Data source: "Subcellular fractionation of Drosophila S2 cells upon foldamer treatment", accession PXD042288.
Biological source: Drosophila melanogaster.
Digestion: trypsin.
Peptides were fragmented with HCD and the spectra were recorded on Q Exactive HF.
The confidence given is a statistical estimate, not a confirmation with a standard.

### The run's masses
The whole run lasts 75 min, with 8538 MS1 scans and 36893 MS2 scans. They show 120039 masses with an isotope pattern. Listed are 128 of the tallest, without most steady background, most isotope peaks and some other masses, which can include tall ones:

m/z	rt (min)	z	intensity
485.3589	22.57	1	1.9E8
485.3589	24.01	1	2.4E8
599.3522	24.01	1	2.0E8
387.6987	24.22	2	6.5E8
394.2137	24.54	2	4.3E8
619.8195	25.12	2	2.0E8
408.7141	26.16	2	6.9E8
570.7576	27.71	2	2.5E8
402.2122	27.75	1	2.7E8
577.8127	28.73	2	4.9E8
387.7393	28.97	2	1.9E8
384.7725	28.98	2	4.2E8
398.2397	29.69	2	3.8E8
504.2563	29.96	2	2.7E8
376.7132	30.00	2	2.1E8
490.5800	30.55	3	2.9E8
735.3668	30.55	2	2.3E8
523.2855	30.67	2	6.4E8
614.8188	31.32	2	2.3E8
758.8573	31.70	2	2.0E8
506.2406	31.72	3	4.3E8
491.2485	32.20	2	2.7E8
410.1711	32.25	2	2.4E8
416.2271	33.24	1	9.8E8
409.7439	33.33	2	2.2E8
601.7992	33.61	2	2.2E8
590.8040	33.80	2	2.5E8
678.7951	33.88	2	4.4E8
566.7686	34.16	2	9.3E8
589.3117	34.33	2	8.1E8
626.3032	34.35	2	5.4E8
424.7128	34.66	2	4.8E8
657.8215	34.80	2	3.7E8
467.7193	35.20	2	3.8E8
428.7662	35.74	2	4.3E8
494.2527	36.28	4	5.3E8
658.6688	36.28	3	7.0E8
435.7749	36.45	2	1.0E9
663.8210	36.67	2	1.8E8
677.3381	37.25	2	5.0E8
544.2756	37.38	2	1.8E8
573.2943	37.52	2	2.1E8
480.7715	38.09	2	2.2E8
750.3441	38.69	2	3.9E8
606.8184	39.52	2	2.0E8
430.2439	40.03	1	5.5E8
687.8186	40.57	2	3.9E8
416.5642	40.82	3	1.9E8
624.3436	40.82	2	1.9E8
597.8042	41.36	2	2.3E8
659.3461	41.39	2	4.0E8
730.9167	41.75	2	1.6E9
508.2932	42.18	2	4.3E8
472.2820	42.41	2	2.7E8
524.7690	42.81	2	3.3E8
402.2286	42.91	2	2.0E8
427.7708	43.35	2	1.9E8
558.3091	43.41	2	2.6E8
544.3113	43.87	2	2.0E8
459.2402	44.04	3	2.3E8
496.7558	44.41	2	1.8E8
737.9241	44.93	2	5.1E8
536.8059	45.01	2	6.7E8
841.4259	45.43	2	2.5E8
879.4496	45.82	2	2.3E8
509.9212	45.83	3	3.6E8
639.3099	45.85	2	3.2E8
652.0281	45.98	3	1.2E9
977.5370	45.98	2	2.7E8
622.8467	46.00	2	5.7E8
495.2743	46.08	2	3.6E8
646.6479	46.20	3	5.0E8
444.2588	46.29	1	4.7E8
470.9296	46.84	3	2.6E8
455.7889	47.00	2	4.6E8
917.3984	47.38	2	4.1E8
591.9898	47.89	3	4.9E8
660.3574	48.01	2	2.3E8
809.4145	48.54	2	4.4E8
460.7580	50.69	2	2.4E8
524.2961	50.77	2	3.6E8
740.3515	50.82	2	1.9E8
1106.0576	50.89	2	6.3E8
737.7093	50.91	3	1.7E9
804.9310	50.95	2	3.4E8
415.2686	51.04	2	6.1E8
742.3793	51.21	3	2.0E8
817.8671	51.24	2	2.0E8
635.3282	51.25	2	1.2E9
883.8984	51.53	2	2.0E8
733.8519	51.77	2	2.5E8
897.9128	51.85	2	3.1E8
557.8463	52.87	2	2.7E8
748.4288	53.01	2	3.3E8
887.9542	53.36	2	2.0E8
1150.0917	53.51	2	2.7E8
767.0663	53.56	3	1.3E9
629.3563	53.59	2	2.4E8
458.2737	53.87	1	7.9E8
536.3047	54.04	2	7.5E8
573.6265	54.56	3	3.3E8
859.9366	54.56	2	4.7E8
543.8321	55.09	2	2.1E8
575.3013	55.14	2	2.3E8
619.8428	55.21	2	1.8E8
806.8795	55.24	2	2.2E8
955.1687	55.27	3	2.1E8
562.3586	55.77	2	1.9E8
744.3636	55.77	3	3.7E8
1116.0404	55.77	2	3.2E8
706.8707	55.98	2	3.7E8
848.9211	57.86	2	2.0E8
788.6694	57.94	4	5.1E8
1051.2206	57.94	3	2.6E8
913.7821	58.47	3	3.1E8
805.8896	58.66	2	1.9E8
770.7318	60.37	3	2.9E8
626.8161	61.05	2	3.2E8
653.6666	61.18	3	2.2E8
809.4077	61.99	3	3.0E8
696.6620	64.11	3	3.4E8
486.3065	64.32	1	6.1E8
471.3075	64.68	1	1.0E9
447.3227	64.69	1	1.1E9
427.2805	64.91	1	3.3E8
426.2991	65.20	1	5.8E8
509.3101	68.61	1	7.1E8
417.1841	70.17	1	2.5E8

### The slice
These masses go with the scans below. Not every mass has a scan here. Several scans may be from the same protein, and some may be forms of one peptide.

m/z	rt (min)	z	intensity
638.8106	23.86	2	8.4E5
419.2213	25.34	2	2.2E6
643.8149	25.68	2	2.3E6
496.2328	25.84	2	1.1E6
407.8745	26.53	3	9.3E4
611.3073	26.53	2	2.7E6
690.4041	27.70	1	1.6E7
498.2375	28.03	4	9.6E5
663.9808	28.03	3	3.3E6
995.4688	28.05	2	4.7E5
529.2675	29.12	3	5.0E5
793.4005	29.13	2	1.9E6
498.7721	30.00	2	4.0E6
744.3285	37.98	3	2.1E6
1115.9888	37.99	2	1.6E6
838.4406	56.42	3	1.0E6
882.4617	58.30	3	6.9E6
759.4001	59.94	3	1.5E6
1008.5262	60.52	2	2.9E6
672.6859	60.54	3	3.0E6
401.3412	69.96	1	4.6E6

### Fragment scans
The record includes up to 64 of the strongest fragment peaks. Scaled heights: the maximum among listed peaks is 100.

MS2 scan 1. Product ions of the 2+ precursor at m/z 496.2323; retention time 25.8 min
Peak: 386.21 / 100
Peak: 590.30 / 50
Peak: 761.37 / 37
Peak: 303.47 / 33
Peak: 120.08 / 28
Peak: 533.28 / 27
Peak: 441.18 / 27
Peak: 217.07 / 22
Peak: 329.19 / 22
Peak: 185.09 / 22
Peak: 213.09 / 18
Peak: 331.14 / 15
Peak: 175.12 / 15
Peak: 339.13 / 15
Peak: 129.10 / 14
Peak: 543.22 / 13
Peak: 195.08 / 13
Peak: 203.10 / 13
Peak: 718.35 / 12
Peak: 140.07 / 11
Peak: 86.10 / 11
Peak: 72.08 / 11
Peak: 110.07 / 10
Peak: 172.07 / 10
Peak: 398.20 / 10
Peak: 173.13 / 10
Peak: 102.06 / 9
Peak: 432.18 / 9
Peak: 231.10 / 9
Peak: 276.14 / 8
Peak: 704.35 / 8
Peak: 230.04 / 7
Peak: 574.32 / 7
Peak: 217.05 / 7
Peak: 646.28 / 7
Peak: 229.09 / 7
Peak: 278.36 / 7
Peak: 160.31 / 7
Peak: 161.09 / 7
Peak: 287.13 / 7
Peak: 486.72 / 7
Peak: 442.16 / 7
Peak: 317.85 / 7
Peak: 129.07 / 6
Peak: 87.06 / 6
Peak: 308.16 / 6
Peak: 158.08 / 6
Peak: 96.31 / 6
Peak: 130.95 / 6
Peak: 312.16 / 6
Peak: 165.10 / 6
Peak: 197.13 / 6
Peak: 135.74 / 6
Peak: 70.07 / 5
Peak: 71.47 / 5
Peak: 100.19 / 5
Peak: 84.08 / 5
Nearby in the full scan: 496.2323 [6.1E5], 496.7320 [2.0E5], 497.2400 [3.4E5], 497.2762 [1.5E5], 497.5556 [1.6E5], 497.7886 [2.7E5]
Peak labels: 70.07 [immonium P], 87.06 [immonium N], 102.06 [a1+], 120.08 [immonium F], 172.07 [int GN], 175.12 [y1+], 203.10 [a2+], 213.09 [b2-H2O+], 229.09 [int GNG], 231.10 [b2+], 312.16 [y3-NH3+], 329.19 [y3+], 386.21 [y4+], 441.18 [b5-H2O+], 442.16 [b5-NH3+], 533.28 [y5+], 590.30 [y6+], 704.35 [y7+], 761.37 [y8+]
Leading candidate: ETGNGFGPGR [firm]
Protein: 205 kDa microtubule-associated protein (Map205, P23226)

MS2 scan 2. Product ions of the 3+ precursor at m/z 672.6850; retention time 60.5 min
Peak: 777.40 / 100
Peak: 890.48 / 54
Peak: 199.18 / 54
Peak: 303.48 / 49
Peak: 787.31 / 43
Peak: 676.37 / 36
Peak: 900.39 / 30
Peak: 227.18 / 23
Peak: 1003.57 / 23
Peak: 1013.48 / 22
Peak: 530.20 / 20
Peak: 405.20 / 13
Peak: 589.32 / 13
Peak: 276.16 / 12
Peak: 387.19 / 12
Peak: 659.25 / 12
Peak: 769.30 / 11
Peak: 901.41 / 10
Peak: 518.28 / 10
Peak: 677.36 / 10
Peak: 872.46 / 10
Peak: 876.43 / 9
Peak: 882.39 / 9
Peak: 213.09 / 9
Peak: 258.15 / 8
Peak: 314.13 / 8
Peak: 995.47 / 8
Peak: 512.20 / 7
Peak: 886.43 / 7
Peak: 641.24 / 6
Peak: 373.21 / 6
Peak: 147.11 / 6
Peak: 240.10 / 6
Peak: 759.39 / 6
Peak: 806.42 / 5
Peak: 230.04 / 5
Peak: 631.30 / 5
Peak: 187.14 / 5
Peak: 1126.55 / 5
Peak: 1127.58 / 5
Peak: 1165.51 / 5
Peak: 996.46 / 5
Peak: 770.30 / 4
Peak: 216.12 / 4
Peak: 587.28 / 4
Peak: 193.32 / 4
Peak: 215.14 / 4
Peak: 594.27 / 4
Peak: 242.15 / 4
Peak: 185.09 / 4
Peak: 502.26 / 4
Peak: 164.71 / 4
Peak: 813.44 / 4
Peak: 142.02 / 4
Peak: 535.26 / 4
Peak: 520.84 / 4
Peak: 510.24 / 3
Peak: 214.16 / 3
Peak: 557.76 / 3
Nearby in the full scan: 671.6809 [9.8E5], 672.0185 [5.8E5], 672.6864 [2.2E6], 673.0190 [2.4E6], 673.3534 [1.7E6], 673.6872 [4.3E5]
Peak labels: 147.11 [y1+], 185.09 [int PD-CO], 187.14 [int LT-CO], 199.18 [a2+], 213.09 [int PD], 214.16 [int QL-CO], 215.14 [int LT], 227.18 [b2+], 242.15 [int QL], 258.15 [y2-H2O+], 276.16 [y2+], 314.13 [int PDT], 373.21 [int LTSA], 387.19 [y3-H2O+], 405.20 [y3+], 518.28 [y4+], 589.32 [y5+], 659.25 [int PDTTDE], 759.39 [y7-H2O+], 777.40 [y7+], 886.43 [y16-H2O++], 890.48 [y8+], 995.47 [b9-H2O+], 996.46 [b9-NH3+], 1003.57 [y9+], 1013.48 [b9+]
Leading candidate: LLPDTTDEQLLTSALEEK [firm]
Protein: 205 kDa microtubule-associated protein (Map205, P23226)

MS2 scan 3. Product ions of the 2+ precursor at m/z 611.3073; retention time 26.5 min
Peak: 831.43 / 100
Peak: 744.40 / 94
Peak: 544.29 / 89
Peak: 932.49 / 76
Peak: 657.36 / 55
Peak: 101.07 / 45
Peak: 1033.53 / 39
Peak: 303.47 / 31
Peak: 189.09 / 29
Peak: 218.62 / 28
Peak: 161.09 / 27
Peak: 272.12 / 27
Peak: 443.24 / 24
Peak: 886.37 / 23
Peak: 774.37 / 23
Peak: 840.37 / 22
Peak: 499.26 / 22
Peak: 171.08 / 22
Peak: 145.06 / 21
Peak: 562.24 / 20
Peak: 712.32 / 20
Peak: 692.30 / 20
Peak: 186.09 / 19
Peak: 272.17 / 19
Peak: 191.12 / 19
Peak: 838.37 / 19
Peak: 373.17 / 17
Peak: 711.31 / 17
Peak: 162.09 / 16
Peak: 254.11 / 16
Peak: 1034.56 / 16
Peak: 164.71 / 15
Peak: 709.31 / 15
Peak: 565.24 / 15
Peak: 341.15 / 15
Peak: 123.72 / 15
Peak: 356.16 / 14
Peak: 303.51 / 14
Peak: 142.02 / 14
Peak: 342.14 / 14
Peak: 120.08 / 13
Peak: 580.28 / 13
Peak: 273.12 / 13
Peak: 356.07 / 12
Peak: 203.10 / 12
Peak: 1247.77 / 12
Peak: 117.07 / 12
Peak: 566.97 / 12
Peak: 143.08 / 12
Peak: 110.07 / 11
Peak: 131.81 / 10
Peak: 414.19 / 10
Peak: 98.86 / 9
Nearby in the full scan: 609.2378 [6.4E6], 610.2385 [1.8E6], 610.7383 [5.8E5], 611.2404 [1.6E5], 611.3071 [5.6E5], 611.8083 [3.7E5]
Peak labels: 161.09 [a2+], 171.08 [b2-H2O+], 189.09 [b2+], 203.10 [int TT], 272.12 [b3-H2O+], 272.17 [y2+], 273.12 [int TGN], 373.17 [b4-H2O+], 443.24 [y4+], 544.29 [y5+], 565.24 [b6+], 657.36 [y6+], 744.40 [y7+], 831.43 [y8+], 932.49 [y9+], 1033.53 [y10+]
Leading candidate: TSTTSSLTGNPR [firm]
Protein: 205 kDa microtubule-associated protein (Map205, P23226)

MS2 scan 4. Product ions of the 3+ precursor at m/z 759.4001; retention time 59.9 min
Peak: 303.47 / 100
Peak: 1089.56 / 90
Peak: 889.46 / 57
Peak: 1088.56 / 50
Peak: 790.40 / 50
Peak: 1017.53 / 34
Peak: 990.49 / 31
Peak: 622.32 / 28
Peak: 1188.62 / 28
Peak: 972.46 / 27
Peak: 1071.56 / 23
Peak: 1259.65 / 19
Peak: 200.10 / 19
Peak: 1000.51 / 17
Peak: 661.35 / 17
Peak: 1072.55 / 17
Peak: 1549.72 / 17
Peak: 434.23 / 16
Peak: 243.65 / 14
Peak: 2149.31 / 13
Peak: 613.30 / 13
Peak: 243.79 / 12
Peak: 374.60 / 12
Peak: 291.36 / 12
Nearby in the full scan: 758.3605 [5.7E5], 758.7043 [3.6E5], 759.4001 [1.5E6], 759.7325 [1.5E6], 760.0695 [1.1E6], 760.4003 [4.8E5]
Peak labels: 200.10 [int AQ], 434.23 [y4+], 622.32 [b5+], 661.35 [y6+], 790.40 [y7+], 889.46 [y8+], 972.46 [b9-H2O+], 990.49 [b9+], 1000.51 [y9-NH3+], 1017.53 [y9+], 1071.56 [b10-H2O+], 1088.56 [y10+], 1089.56 [b10+], 1188.62 [b11+], 1259.65 [b12+]
Leading candidate: EELLHPVGDVVAQVENLGTEK [good]
Protein: 205 kDa microtubule-associated protein (Map205, P23226)

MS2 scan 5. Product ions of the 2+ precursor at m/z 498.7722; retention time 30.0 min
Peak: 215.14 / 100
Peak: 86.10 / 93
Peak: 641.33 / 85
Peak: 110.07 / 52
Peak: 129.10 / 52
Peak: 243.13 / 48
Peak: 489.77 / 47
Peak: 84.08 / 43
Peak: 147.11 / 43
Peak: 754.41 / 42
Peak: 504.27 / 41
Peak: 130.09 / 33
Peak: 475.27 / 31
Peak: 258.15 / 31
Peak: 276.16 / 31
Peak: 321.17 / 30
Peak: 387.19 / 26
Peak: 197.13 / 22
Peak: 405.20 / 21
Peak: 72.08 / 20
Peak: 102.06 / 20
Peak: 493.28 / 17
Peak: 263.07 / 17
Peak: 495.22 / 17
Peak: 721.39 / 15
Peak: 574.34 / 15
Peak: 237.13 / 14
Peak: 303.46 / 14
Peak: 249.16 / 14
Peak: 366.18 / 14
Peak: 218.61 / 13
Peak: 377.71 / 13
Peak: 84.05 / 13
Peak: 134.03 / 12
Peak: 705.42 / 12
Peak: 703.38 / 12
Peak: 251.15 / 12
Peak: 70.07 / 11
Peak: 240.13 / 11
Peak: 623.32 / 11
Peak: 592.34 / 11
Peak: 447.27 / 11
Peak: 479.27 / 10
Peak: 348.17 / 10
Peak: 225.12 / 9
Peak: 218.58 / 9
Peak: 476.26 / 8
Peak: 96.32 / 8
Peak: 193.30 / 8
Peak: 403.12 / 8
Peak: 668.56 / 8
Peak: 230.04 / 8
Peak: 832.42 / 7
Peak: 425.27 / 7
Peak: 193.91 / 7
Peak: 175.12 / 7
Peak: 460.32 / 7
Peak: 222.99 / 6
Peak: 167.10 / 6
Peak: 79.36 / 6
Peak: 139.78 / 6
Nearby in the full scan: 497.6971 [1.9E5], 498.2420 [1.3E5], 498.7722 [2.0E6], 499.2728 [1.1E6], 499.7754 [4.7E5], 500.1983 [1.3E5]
Peak labels: 72.08 [immonium V], 84.05 [immonium E-H2O], 84.08 [immonium K-NH3], 86.10 [immonium L/I], 102.06 [a1+], 110.07 [immonium H], 129.10 [y1-H2O+], 130.09 [y1-NH3+], 147.11 [y1+], 215.14 [a2+], 225.12 [b2-H2O+], 237.13 [int HV], 243.13 [b2+], 251.15 [int IH], 258.15 [y2-H2O+], 276.16 [y2+], 321.17 [y5++], 348.17 [int HVE-H2O], 366.18 [int HVE], 377.71 [y6++], 387.19 [y3-H2O+], 405.20 [y3+], 475.27 [b4-H2O+], 479.27 [int IHVE], 489.77 [parent-H2O++], 493.28 [b4+], 495.22 [int HVEE], 504.27 [y4+], 574.34 [b5-H2O+], 592.34 [b5+], 623.32 [y5-H2O+], 641.33 [y5+], 703.38 [b6-H2O+], 721.39 [b6+], 754.41 [y6+], 832.42 [b7-H2O+]
Leading candidate: ELIHVEEK [firm]
Protein: 205 kDa microtubule-associated protein (Map205, P23226)

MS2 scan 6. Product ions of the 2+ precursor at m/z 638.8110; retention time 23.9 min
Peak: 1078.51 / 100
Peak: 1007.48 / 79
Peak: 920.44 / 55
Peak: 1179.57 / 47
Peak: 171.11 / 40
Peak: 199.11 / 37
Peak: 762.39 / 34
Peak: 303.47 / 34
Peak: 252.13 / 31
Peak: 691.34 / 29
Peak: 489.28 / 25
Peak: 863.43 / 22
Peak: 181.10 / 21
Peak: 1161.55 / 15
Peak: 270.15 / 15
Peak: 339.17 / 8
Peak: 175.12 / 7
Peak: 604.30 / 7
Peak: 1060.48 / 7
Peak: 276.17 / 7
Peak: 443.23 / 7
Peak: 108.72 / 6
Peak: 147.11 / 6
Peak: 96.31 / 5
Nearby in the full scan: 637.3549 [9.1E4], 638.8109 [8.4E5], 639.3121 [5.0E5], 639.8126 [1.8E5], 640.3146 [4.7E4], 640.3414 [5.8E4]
Peak labels: 171.11 [a2+], 175.12 [y1+], 181.10 [b2-H2O+], 199.11 [b2+], 252.13 [b3-H2O+], 270.15 [b3+], 276.17 [y2+], 339.17 [b4-H2O+], 489.28 [y4+], 604.30 [y5+], 691.34 [y6+], 762.39 [y7+], 863.43 [y8+], 920.44 [y9+], 1007.48 [y10+], 1060.48 [y11-H2O+], 1078.51 [y11+], 1161.55 [y12-H2O+], 1179.57 [y12+]
Leading candidate: PTASGTASDNVTR [firm]
Protein: 205 kDa microtubule-associated protein (Map205, P23226)

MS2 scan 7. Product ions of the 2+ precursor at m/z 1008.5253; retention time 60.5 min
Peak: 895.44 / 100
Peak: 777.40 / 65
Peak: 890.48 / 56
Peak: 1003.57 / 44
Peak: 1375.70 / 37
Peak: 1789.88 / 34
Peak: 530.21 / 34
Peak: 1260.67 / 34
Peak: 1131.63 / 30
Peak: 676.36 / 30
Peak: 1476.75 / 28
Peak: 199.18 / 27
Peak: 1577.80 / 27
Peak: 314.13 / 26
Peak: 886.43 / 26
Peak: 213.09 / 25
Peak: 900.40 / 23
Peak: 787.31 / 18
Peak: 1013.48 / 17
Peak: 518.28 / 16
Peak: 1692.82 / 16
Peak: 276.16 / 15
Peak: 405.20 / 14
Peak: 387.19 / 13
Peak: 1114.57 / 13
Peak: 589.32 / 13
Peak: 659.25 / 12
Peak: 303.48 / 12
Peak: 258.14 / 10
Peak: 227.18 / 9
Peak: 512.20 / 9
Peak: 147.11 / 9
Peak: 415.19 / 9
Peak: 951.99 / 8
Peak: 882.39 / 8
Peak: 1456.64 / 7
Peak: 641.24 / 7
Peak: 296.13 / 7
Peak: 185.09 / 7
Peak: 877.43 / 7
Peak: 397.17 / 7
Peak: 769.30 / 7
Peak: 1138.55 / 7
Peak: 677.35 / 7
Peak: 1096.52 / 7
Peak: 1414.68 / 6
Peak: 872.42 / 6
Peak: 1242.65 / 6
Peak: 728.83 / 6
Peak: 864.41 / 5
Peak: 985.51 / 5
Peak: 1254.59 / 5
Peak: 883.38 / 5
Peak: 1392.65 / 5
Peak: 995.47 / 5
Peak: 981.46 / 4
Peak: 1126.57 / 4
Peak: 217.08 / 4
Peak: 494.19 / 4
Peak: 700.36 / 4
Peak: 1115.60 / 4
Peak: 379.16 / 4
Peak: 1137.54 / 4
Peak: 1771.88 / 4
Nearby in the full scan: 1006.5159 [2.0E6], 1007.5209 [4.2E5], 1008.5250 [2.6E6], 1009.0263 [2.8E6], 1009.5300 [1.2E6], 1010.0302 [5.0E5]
Same neutral mass as scan 2, at another charge and at about the same time. The peaks in common include scan 2's y1+, y2+, y3+, y4+, y5+, y7+, y8+ and y9+.
Peak labels: 147.11 [y1+], 185.09 [int PD-CO], 199.18 [a2+], 213.09 [int PD], 217.08 [int DT], 227.18 [b2+], 258.14 [y2-H2O+], 276.16 [y2+], 296.13 [int PDT-H2O], 314.13 [int PDT], 387.19 [y3-H2O+], 405.20 [y3+], 415.19 [int PDTT], 518.28 [y4+], 530.21 [int PDTTD], 589.32 [y5+], 659.25 [int PDTTDE], 676.36 [y6+], 777.40 [y7+], 886.43 [y16-H2O++], 890.48 [y8+], 895.44 [y16++], 951.99 [y17++], 995.47 [b9-H2O+], 1003.57 [y9+], 1013.48 [b9+], 1126.57 [b10+], 1131.63 [y10+], 1242.65 [y11-H2O+], 1260.67 [y11+], 1375.70 [y12+], 1476.75 [y13+], 1577.80 [y14+], 1692.82 [y15+], 1789.88 [y16+]
Leading candidate: LLPDTTDEQLLTSALEEK [firm]
Protein: 205 kDa microtubule-associated protein (Map205, P23226)

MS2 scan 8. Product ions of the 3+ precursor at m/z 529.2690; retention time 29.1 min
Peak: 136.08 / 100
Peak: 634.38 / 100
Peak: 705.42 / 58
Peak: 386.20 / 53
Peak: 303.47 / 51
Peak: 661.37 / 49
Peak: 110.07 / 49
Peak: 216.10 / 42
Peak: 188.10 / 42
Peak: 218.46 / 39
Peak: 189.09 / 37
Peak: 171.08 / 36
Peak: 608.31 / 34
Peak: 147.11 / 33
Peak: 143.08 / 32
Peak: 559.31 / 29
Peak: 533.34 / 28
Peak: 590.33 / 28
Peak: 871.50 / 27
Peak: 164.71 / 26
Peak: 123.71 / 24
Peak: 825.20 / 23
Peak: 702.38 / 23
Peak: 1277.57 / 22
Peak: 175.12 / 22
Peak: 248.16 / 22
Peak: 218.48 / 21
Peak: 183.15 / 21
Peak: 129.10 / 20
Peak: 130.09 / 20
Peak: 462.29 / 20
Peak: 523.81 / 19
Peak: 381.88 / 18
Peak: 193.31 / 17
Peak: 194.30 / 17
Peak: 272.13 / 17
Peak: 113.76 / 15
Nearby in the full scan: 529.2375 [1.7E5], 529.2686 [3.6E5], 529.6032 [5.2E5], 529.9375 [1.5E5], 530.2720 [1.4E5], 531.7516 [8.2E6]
Peak labels: 129.10 [y1-H2O+], 130.09 [y1-NH3+], 147.11 [y1+], 188.10 [a2+], 216.10 [b2+], 248.16 [y2+], 462.29 [y4+], 634.38 [y6+], 705.42 [y7+]
Leading candidate: NTSSTTTSTATATITK [good]
Protein: 205 kDa microtubule-associated protein (Map205, P23226)

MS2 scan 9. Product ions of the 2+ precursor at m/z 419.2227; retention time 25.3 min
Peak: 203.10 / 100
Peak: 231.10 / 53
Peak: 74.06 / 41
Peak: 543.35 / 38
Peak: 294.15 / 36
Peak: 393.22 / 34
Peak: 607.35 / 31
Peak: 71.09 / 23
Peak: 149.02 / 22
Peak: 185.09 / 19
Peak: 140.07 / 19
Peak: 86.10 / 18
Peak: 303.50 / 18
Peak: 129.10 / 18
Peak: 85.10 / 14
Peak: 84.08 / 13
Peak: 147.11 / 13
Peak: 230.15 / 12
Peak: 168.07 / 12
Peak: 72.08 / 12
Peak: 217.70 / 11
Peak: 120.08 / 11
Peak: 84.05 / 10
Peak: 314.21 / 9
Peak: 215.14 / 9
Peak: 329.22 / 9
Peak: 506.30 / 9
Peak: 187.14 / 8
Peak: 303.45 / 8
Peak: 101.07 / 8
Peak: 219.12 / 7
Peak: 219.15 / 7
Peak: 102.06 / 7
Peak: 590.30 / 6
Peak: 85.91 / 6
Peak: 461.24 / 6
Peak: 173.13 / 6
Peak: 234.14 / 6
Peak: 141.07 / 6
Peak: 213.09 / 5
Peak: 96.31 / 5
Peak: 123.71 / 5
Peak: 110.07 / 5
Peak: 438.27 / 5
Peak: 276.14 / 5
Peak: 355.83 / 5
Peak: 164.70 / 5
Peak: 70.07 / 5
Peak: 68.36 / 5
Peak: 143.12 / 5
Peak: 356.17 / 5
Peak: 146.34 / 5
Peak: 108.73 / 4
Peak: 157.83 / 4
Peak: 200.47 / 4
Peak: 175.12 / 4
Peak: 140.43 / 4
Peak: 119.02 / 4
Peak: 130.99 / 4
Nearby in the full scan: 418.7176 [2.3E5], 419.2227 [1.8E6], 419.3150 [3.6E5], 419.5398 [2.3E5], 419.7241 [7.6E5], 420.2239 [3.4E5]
Peak labels: 72.08 [immonium V], 74.06 [a1+], 84.05 [immonium E-H2O], 84.08 [immonium K-NH3], 86.10 [immonium L/I], 102.06 [immonium E], 129.10 [y1-H2O+], 147.11 [y1+], 187.14 [int TL-CO], 203.10 [a2+], 213.09 [b2-H2O+], 215.14 [int TL], 230.15 [y2-CH4SO+], 231.10 [b2+], 276.14 [y2-H2O+], 294.15 [y2+], 314.21 [int TLV], 329.22 [y3-CH4SO+], 393.22 [y3+], 461.24 [int TLVM[+15.9949]], 506.30 [y4+], 543.35 [y5-CH4SO+], 607.35 [y5+]
Leading candidate: TETLVM[+15.9949]K [firm]
Protein: 205 kDa microtubule-associated protein (Map205, P23226)

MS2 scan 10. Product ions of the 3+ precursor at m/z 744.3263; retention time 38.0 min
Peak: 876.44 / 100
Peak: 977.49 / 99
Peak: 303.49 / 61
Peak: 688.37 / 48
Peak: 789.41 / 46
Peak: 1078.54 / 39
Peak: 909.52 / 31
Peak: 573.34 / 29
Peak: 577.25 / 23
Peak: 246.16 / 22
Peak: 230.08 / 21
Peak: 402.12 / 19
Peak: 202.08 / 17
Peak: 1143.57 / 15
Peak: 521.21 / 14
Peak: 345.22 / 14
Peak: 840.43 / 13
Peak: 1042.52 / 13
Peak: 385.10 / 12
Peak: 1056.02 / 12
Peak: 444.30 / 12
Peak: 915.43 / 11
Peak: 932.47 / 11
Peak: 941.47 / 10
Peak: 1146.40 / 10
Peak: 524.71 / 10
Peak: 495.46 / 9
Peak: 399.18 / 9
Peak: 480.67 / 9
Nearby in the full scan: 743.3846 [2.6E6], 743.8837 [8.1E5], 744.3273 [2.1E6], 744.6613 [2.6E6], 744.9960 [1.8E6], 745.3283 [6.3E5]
Peak labels: 202.08 [a2+], 230.08 [b2+], 246.16 [y2+], 345.22 [y3+], 385.10 [b4-NH3+], 402.12 [b4+], 444.30 [y4+], 573.34 [y5+], 688.37 [y6+], 789.41 [y7+], 876.44 [y8+], 915.43 [y17++], 977.49 [y9+], 1078.54 [y10+]
Leading candidate: NDGDFSTNSNTTTSTDEVVAR [firm]
Protein: 205 kDa microtubule-associated protein (Map205, P23226)

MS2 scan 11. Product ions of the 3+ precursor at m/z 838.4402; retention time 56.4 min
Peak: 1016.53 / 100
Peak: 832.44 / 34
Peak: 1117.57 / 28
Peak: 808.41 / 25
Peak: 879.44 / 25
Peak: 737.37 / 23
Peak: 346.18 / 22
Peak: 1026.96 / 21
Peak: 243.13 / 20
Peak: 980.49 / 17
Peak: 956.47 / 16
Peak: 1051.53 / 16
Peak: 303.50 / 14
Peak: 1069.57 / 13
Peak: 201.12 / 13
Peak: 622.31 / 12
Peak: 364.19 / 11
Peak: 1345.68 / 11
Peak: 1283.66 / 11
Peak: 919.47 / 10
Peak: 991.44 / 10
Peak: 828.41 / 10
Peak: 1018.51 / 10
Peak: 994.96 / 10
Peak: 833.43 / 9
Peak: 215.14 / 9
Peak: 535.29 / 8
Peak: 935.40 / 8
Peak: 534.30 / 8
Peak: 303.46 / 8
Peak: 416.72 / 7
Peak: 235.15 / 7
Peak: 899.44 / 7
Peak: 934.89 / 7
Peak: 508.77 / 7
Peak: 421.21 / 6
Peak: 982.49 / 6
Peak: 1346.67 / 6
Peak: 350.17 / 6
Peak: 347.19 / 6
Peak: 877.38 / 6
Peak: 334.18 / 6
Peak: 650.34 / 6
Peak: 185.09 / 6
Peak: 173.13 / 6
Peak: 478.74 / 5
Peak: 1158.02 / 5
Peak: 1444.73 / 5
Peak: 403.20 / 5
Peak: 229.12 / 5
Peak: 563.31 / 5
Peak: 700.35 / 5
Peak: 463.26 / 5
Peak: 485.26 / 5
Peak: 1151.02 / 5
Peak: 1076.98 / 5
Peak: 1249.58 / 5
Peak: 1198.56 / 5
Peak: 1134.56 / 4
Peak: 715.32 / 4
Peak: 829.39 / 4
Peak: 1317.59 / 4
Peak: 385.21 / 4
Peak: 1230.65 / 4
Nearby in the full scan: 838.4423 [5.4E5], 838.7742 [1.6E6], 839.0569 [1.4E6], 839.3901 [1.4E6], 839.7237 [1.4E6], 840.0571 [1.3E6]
Peak labels: 173.13 [int LS-CO], 185.09 [int PS], 201.12 [int LS], 215.14 [a2+], 229.12 [int DI], 243.13 [b2+], 347.19 [y3+], 385.21 [int GIVD], 416.72 [y8++], 485.26 [b4+], 508.77 [y10++], 622.31 [y6+], 700.35 [b6+], 828.41 [b7+], 832.44 [y8+], 899.44 [b8+], 919.47 [y9+], 956.47 [b9+], 1016.53 [y10+], 1051.53 [b10-H2O+], 1069.57 [b10+], 1117.57 [y11+], 1230.65 [y12+], 1283.66 [b12+], 1345.68 [y13+], 1444.73 [y14+]
Leading candidate: LELESQQAGIVDITPSPLSSTAEK [firm]
Protein: 205 kDa microtubule-associated protein (Map205, P23226)

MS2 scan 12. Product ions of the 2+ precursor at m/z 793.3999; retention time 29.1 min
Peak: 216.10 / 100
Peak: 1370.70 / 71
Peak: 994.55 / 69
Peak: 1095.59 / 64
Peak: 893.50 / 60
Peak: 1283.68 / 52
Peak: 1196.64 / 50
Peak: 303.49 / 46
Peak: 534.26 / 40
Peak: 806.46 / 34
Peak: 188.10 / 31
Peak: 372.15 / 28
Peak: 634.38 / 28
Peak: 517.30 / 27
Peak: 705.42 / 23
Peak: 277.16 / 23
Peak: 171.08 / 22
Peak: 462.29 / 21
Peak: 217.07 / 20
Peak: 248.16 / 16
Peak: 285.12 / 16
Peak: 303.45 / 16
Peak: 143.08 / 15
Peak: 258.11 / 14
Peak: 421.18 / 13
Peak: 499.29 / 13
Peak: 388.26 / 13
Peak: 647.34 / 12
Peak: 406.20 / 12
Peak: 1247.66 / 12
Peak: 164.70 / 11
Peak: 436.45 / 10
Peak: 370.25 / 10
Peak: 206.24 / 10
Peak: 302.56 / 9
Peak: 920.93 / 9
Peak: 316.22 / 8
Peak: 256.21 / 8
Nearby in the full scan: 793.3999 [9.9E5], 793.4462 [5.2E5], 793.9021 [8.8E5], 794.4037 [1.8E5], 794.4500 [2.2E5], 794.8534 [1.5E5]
The same neutral mass as scan 8, in a different charge state and at about the same time. Shared peaks include that scan's b2+, y2+, y4+, y6+ and y7+.
Peak labels: 188.10 [a2+], 216.10 [b2+], 248.16 [y2+], 285.12 [b3-H2O+], 372.15 [b4-H2O+], 462.29 [y4+], 634.38 [y6+], 705.42 [y7+], 806.46 [y8+], 893.50 [y9+], 994.55 [y10+], 1095.59 [y11+], 1196.64 [y12+], 1283.68 [y13+], 1370.70 [y14+]
Leading candidate: NTSSTTTSTATATITK [firm]
Protein: 205 kDa microtubule-associated protein (Map205, P23226)

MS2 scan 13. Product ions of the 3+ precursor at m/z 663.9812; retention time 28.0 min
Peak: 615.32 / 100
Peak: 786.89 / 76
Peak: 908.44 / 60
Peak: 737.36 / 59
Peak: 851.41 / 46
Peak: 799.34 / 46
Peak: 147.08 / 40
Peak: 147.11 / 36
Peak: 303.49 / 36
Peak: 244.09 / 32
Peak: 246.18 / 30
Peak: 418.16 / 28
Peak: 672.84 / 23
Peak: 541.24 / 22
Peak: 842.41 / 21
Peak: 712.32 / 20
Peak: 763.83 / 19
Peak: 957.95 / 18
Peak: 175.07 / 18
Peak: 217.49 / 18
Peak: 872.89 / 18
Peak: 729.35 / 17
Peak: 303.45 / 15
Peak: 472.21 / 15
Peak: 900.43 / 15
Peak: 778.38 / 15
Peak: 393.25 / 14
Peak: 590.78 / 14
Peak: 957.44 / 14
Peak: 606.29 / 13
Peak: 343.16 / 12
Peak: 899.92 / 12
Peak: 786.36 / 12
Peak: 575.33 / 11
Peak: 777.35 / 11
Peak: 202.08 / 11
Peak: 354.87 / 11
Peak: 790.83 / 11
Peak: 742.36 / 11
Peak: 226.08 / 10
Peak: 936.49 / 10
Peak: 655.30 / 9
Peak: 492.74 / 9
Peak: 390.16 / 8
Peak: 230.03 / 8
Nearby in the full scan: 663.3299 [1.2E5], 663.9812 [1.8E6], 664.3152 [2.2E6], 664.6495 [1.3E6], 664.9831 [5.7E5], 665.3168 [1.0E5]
Peak labels: 147.08 [a2+], 147.11 [y1+], 175.07 [b2+], 202.08 [int SN], 226.08 [int NE-H2O], 244.09 [int NE], 246.18 [y2+], 343.16 [int NEV], 390.16 [a4+], 393.25 [y3+], 418.16 [b4+], 472.21 [int NEVE], 575.33 [y5-NH3+], 615.32 [y10++], 672.84 [y11++], 737.36 [y12++], 763.83 [b13++], 778.38 [y13-NH3++], 786.89 [y13++], 790.83 [b14-NH3++], 799.34 [b14++], 842.41 [y14-H2O++], 851.41 [y14++], 872.89 [b15++], 899.92 [y15-NH3++], 900.43 [y15-NH3++ 13C], 908.44 [y15++], 936.49 [y8+]
Leading candidate: SSNEVEDHRSEQQAFVK [firm]
Protein: 205 kDa microtubule-associated protein (Map205, P23226)

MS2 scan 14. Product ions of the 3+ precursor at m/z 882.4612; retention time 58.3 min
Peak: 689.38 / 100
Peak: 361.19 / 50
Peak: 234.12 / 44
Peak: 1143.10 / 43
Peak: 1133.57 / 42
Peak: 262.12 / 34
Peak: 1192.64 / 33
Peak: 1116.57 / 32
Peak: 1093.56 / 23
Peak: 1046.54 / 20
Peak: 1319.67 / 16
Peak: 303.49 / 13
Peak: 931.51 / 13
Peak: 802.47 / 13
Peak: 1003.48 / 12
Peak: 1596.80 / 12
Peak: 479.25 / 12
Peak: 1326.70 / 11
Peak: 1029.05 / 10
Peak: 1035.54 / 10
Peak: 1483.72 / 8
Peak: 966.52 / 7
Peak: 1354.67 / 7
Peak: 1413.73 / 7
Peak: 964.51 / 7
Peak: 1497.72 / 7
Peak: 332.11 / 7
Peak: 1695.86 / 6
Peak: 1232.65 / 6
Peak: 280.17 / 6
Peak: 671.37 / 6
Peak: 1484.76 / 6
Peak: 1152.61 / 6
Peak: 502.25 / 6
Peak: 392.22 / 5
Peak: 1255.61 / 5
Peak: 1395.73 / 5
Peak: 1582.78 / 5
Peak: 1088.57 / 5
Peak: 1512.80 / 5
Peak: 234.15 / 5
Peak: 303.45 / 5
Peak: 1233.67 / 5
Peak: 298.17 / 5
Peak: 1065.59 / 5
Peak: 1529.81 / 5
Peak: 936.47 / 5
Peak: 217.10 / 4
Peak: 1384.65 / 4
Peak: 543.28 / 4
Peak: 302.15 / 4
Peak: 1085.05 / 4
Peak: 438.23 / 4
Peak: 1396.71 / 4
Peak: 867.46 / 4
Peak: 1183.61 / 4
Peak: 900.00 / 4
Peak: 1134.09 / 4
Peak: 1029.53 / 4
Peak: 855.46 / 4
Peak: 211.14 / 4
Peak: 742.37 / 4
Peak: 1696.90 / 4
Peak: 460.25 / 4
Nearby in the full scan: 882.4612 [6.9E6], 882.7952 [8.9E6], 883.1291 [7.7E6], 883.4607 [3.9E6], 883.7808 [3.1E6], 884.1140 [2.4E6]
Peak labels: 211.14 [int LP], 234.12 [a2+], 234.15 [y2+], 262.12 [b2+], 280.17 [int PIS-H2O], 298.17 [int PIS], 332.11 [int SDE], 361.19 [b3+], 392.22 [y4+], 460.25 [b4+], 479.25 [y5+], 502.25 [b8++], 543.28 [int PLSSAS], 671.37 [y7-H2O+], 689.38 [y7+], 802.47 [y8+], 900.00 [y17++], 931.51 [y9+], 964.51 [y18++], 1003.48 [b8+], 1029.05 [y19++], 1029.53 [y10-NH3+], 1046.54 [y10+], 1085.05 [y20-NH3++], 1088.57 [a9+], 1093.56 [y20++], 1116.57 [b9+], 1133.57 [y11+], 1134.09 [y21-H2O++], 1143.10 [y21++], 1183.61 [y22-H2O++], 1192.64 [y22++], 1232.65 [y12+], 1319.67 [y13+], 1326.70 [b11+], 1395.73 [b12-H2O+], 1396.71 [b12-NH3+], 1413.73 [b12+], 1512.80 [b13+], 1529.81 [y15+]
Leading candidate: NFVVEEERLPISVSDEIPLSSASK [firm]
Protein: 205 kDa microtubule-associated protein (Map205, P23226)

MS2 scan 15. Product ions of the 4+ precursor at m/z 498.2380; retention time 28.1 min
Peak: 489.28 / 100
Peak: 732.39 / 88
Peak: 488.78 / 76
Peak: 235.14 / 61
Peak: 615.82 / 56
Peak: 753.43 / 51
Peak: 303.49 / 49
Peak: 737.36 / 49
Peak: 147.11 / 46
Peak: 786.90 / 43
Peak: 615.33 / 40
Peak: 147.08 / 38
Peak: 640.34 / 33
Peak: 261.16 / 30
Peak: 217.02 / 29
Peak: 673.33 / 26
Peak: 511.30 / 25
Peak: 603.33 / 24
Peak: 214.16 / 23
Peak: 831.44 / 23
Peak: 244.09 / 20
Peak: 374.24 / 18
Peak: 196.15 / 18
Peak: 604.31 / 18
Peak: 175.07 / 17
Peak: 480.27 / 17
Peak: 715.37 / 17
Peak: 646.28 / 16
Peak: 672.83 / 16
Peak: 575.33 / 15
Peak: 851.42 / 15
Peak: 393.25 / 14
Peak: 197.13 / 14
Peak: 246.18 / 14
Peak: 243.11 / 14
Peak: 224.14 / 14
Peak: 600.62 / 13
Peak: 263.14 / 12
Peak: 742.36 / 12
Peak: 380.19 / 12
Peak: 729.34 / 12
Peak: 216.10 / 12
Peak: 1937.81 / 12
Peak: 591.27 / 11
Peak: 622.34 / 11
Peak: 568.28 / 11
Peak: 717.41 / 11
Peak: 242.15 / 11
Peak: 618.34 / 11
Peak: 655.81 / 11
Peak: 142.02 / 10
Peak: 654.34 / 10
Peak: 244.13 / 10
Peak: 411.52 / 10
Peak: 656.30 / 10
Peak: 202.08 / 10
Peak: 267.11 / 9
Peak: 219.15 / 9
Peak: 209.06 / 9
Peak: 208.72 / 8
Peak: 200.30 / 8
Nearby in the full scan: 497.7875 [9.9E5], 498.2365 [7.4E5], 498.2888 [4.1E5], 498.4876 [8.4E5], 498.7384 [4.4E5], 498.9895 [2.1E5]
Same neutral mass as scan 13, at another charge and at about the same time. Shared peaks include that scan's y1+, y2+, y3+, y10++, y11++, y12++, y13++ and y14++.
Peak labels: 147.08 [a2+], 147.11 [y1+], 175.07 [b2+], 197.13 [y3++], 246.18 [y2+], 393.25 [y3+], 575.33 [y5-NH3+], 615.33 [y10++], 672.83 [y11++], 673.33 [y11++ 13C], 737.36 [y12++], 786.90 [y13++], 831.44 [y7-H2O+], 851.42 [y14++]
Leading candidate: SSNEVEDHRSEQQAFVK [firm]
Protein: 205 kDa microtubule-associated protein (Map205, P23226)

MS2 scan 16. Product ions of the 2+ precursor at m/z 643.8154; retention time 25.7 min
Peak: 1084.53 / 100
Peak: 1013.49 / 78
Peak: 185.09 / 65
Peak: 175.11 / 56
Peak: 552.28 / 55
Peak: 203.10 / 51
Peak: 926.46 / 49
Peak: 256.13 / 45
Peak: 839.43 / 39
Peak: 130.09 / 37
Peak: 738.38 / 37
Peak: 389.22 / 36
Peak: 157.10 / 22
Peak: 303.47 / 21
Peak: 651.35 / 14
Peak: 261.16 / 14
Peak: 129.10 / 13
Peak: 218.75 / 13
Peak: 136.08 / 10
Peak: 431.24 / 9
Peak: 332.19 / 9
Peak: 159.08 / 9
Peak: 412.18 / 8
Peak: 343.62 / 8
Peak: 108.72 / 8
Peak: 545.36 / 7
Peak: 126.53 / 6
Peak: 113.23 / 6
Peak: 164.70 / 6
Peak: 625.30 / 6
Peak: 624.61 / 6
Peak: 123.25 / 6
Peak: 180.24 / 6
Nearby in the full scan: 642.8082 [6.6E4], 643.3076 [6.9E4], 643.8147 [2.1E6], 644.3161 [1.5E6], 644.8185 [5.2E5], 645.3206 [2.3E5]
Peak labels: 129.10 [y1-H2O+], 130.09 [y1-NH3+], 136.08 [immonium Y], 159.08 [int AS], 175.11 [a2+], 185.09 [b2-H2O+], 203.10 [b2+], 256.13 [b3-H2O+], 261.16 [y2+], 332.19 [y3+], 389.22 [y4+], 552.28 [y5+], 651.35 [y6+], 738.38 [y7+], 839.43 [y8+], 926.46 [y9+], 1013.49 [y10+], 1084.53 [y11+]
Leading candidate: TTASSTSVYGANK [firm]
Protein: 205 kDa microtubule-associated protein (Map205, P23226)

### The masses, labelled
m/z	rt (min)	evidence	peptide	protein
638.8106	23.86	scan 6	PTASGTASDNVTR	Map205
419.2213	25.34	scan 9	TETLVM[+15.9949]K	Map205
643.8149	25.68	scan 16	TTASSTSVYGANK	Map205
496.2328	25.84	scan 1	ETGNGFGPGR	Map205
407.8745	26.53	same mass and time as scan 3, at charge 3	TSTTSSLTGNPR	Map205
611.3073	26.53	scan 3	TSTTSSLTGNPR	Map205
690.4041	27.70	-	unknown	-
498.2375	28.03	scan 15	SSNEVEDHRSEQQAFVK	Map205
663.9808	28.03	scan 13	SSNEVEDHRSEQQAFVK	Map205
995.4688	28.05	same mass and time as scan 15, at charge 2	SSNEVEDHRSEQQAFVK	Map205
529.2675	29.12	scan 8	NTSSTTTSTATATITK	Map205
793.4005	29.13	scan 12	NTSSTTTSTATATITK	Map205
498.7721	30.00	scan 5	ELIHVEEK	Map205
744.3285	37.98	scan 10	NDGDFSTNSNTTTSTDEVVAR	Map205
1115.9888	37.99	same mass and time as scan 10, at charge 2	NDGDFSTNSNTTTSTDEVVAR	Map205
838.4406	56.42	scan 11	LELESQQAGIVDITPSPLSSTAEK	Map205
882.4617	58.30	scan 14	NFVVEEERLPISVSDEIPLSSASK	Map205
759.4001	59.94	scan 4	EELLHPVGDVVAQVENLGTEK	Map205
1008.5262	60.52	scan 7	LLPDTTDEQLLTSALEEK	Map205
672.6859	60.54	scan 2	LLPDTTDEQLLTSALEEK	Map205
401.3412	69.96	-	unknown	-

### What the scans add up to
- Scans 1, 2, 3, 4, 5, 6, 7, 8, 9, 10, 11, 12, 13, 14, 15 and 16: 13 peptides of 205 kDa microtubule-associated protein (Map205, P23226). These scans cover residues 86-95, 122-142, 402-409, 501-524, 652-713, 716-733, 819-825, 827-839, 861-872, 913-925 and 1026-1041 of its 1185 residues.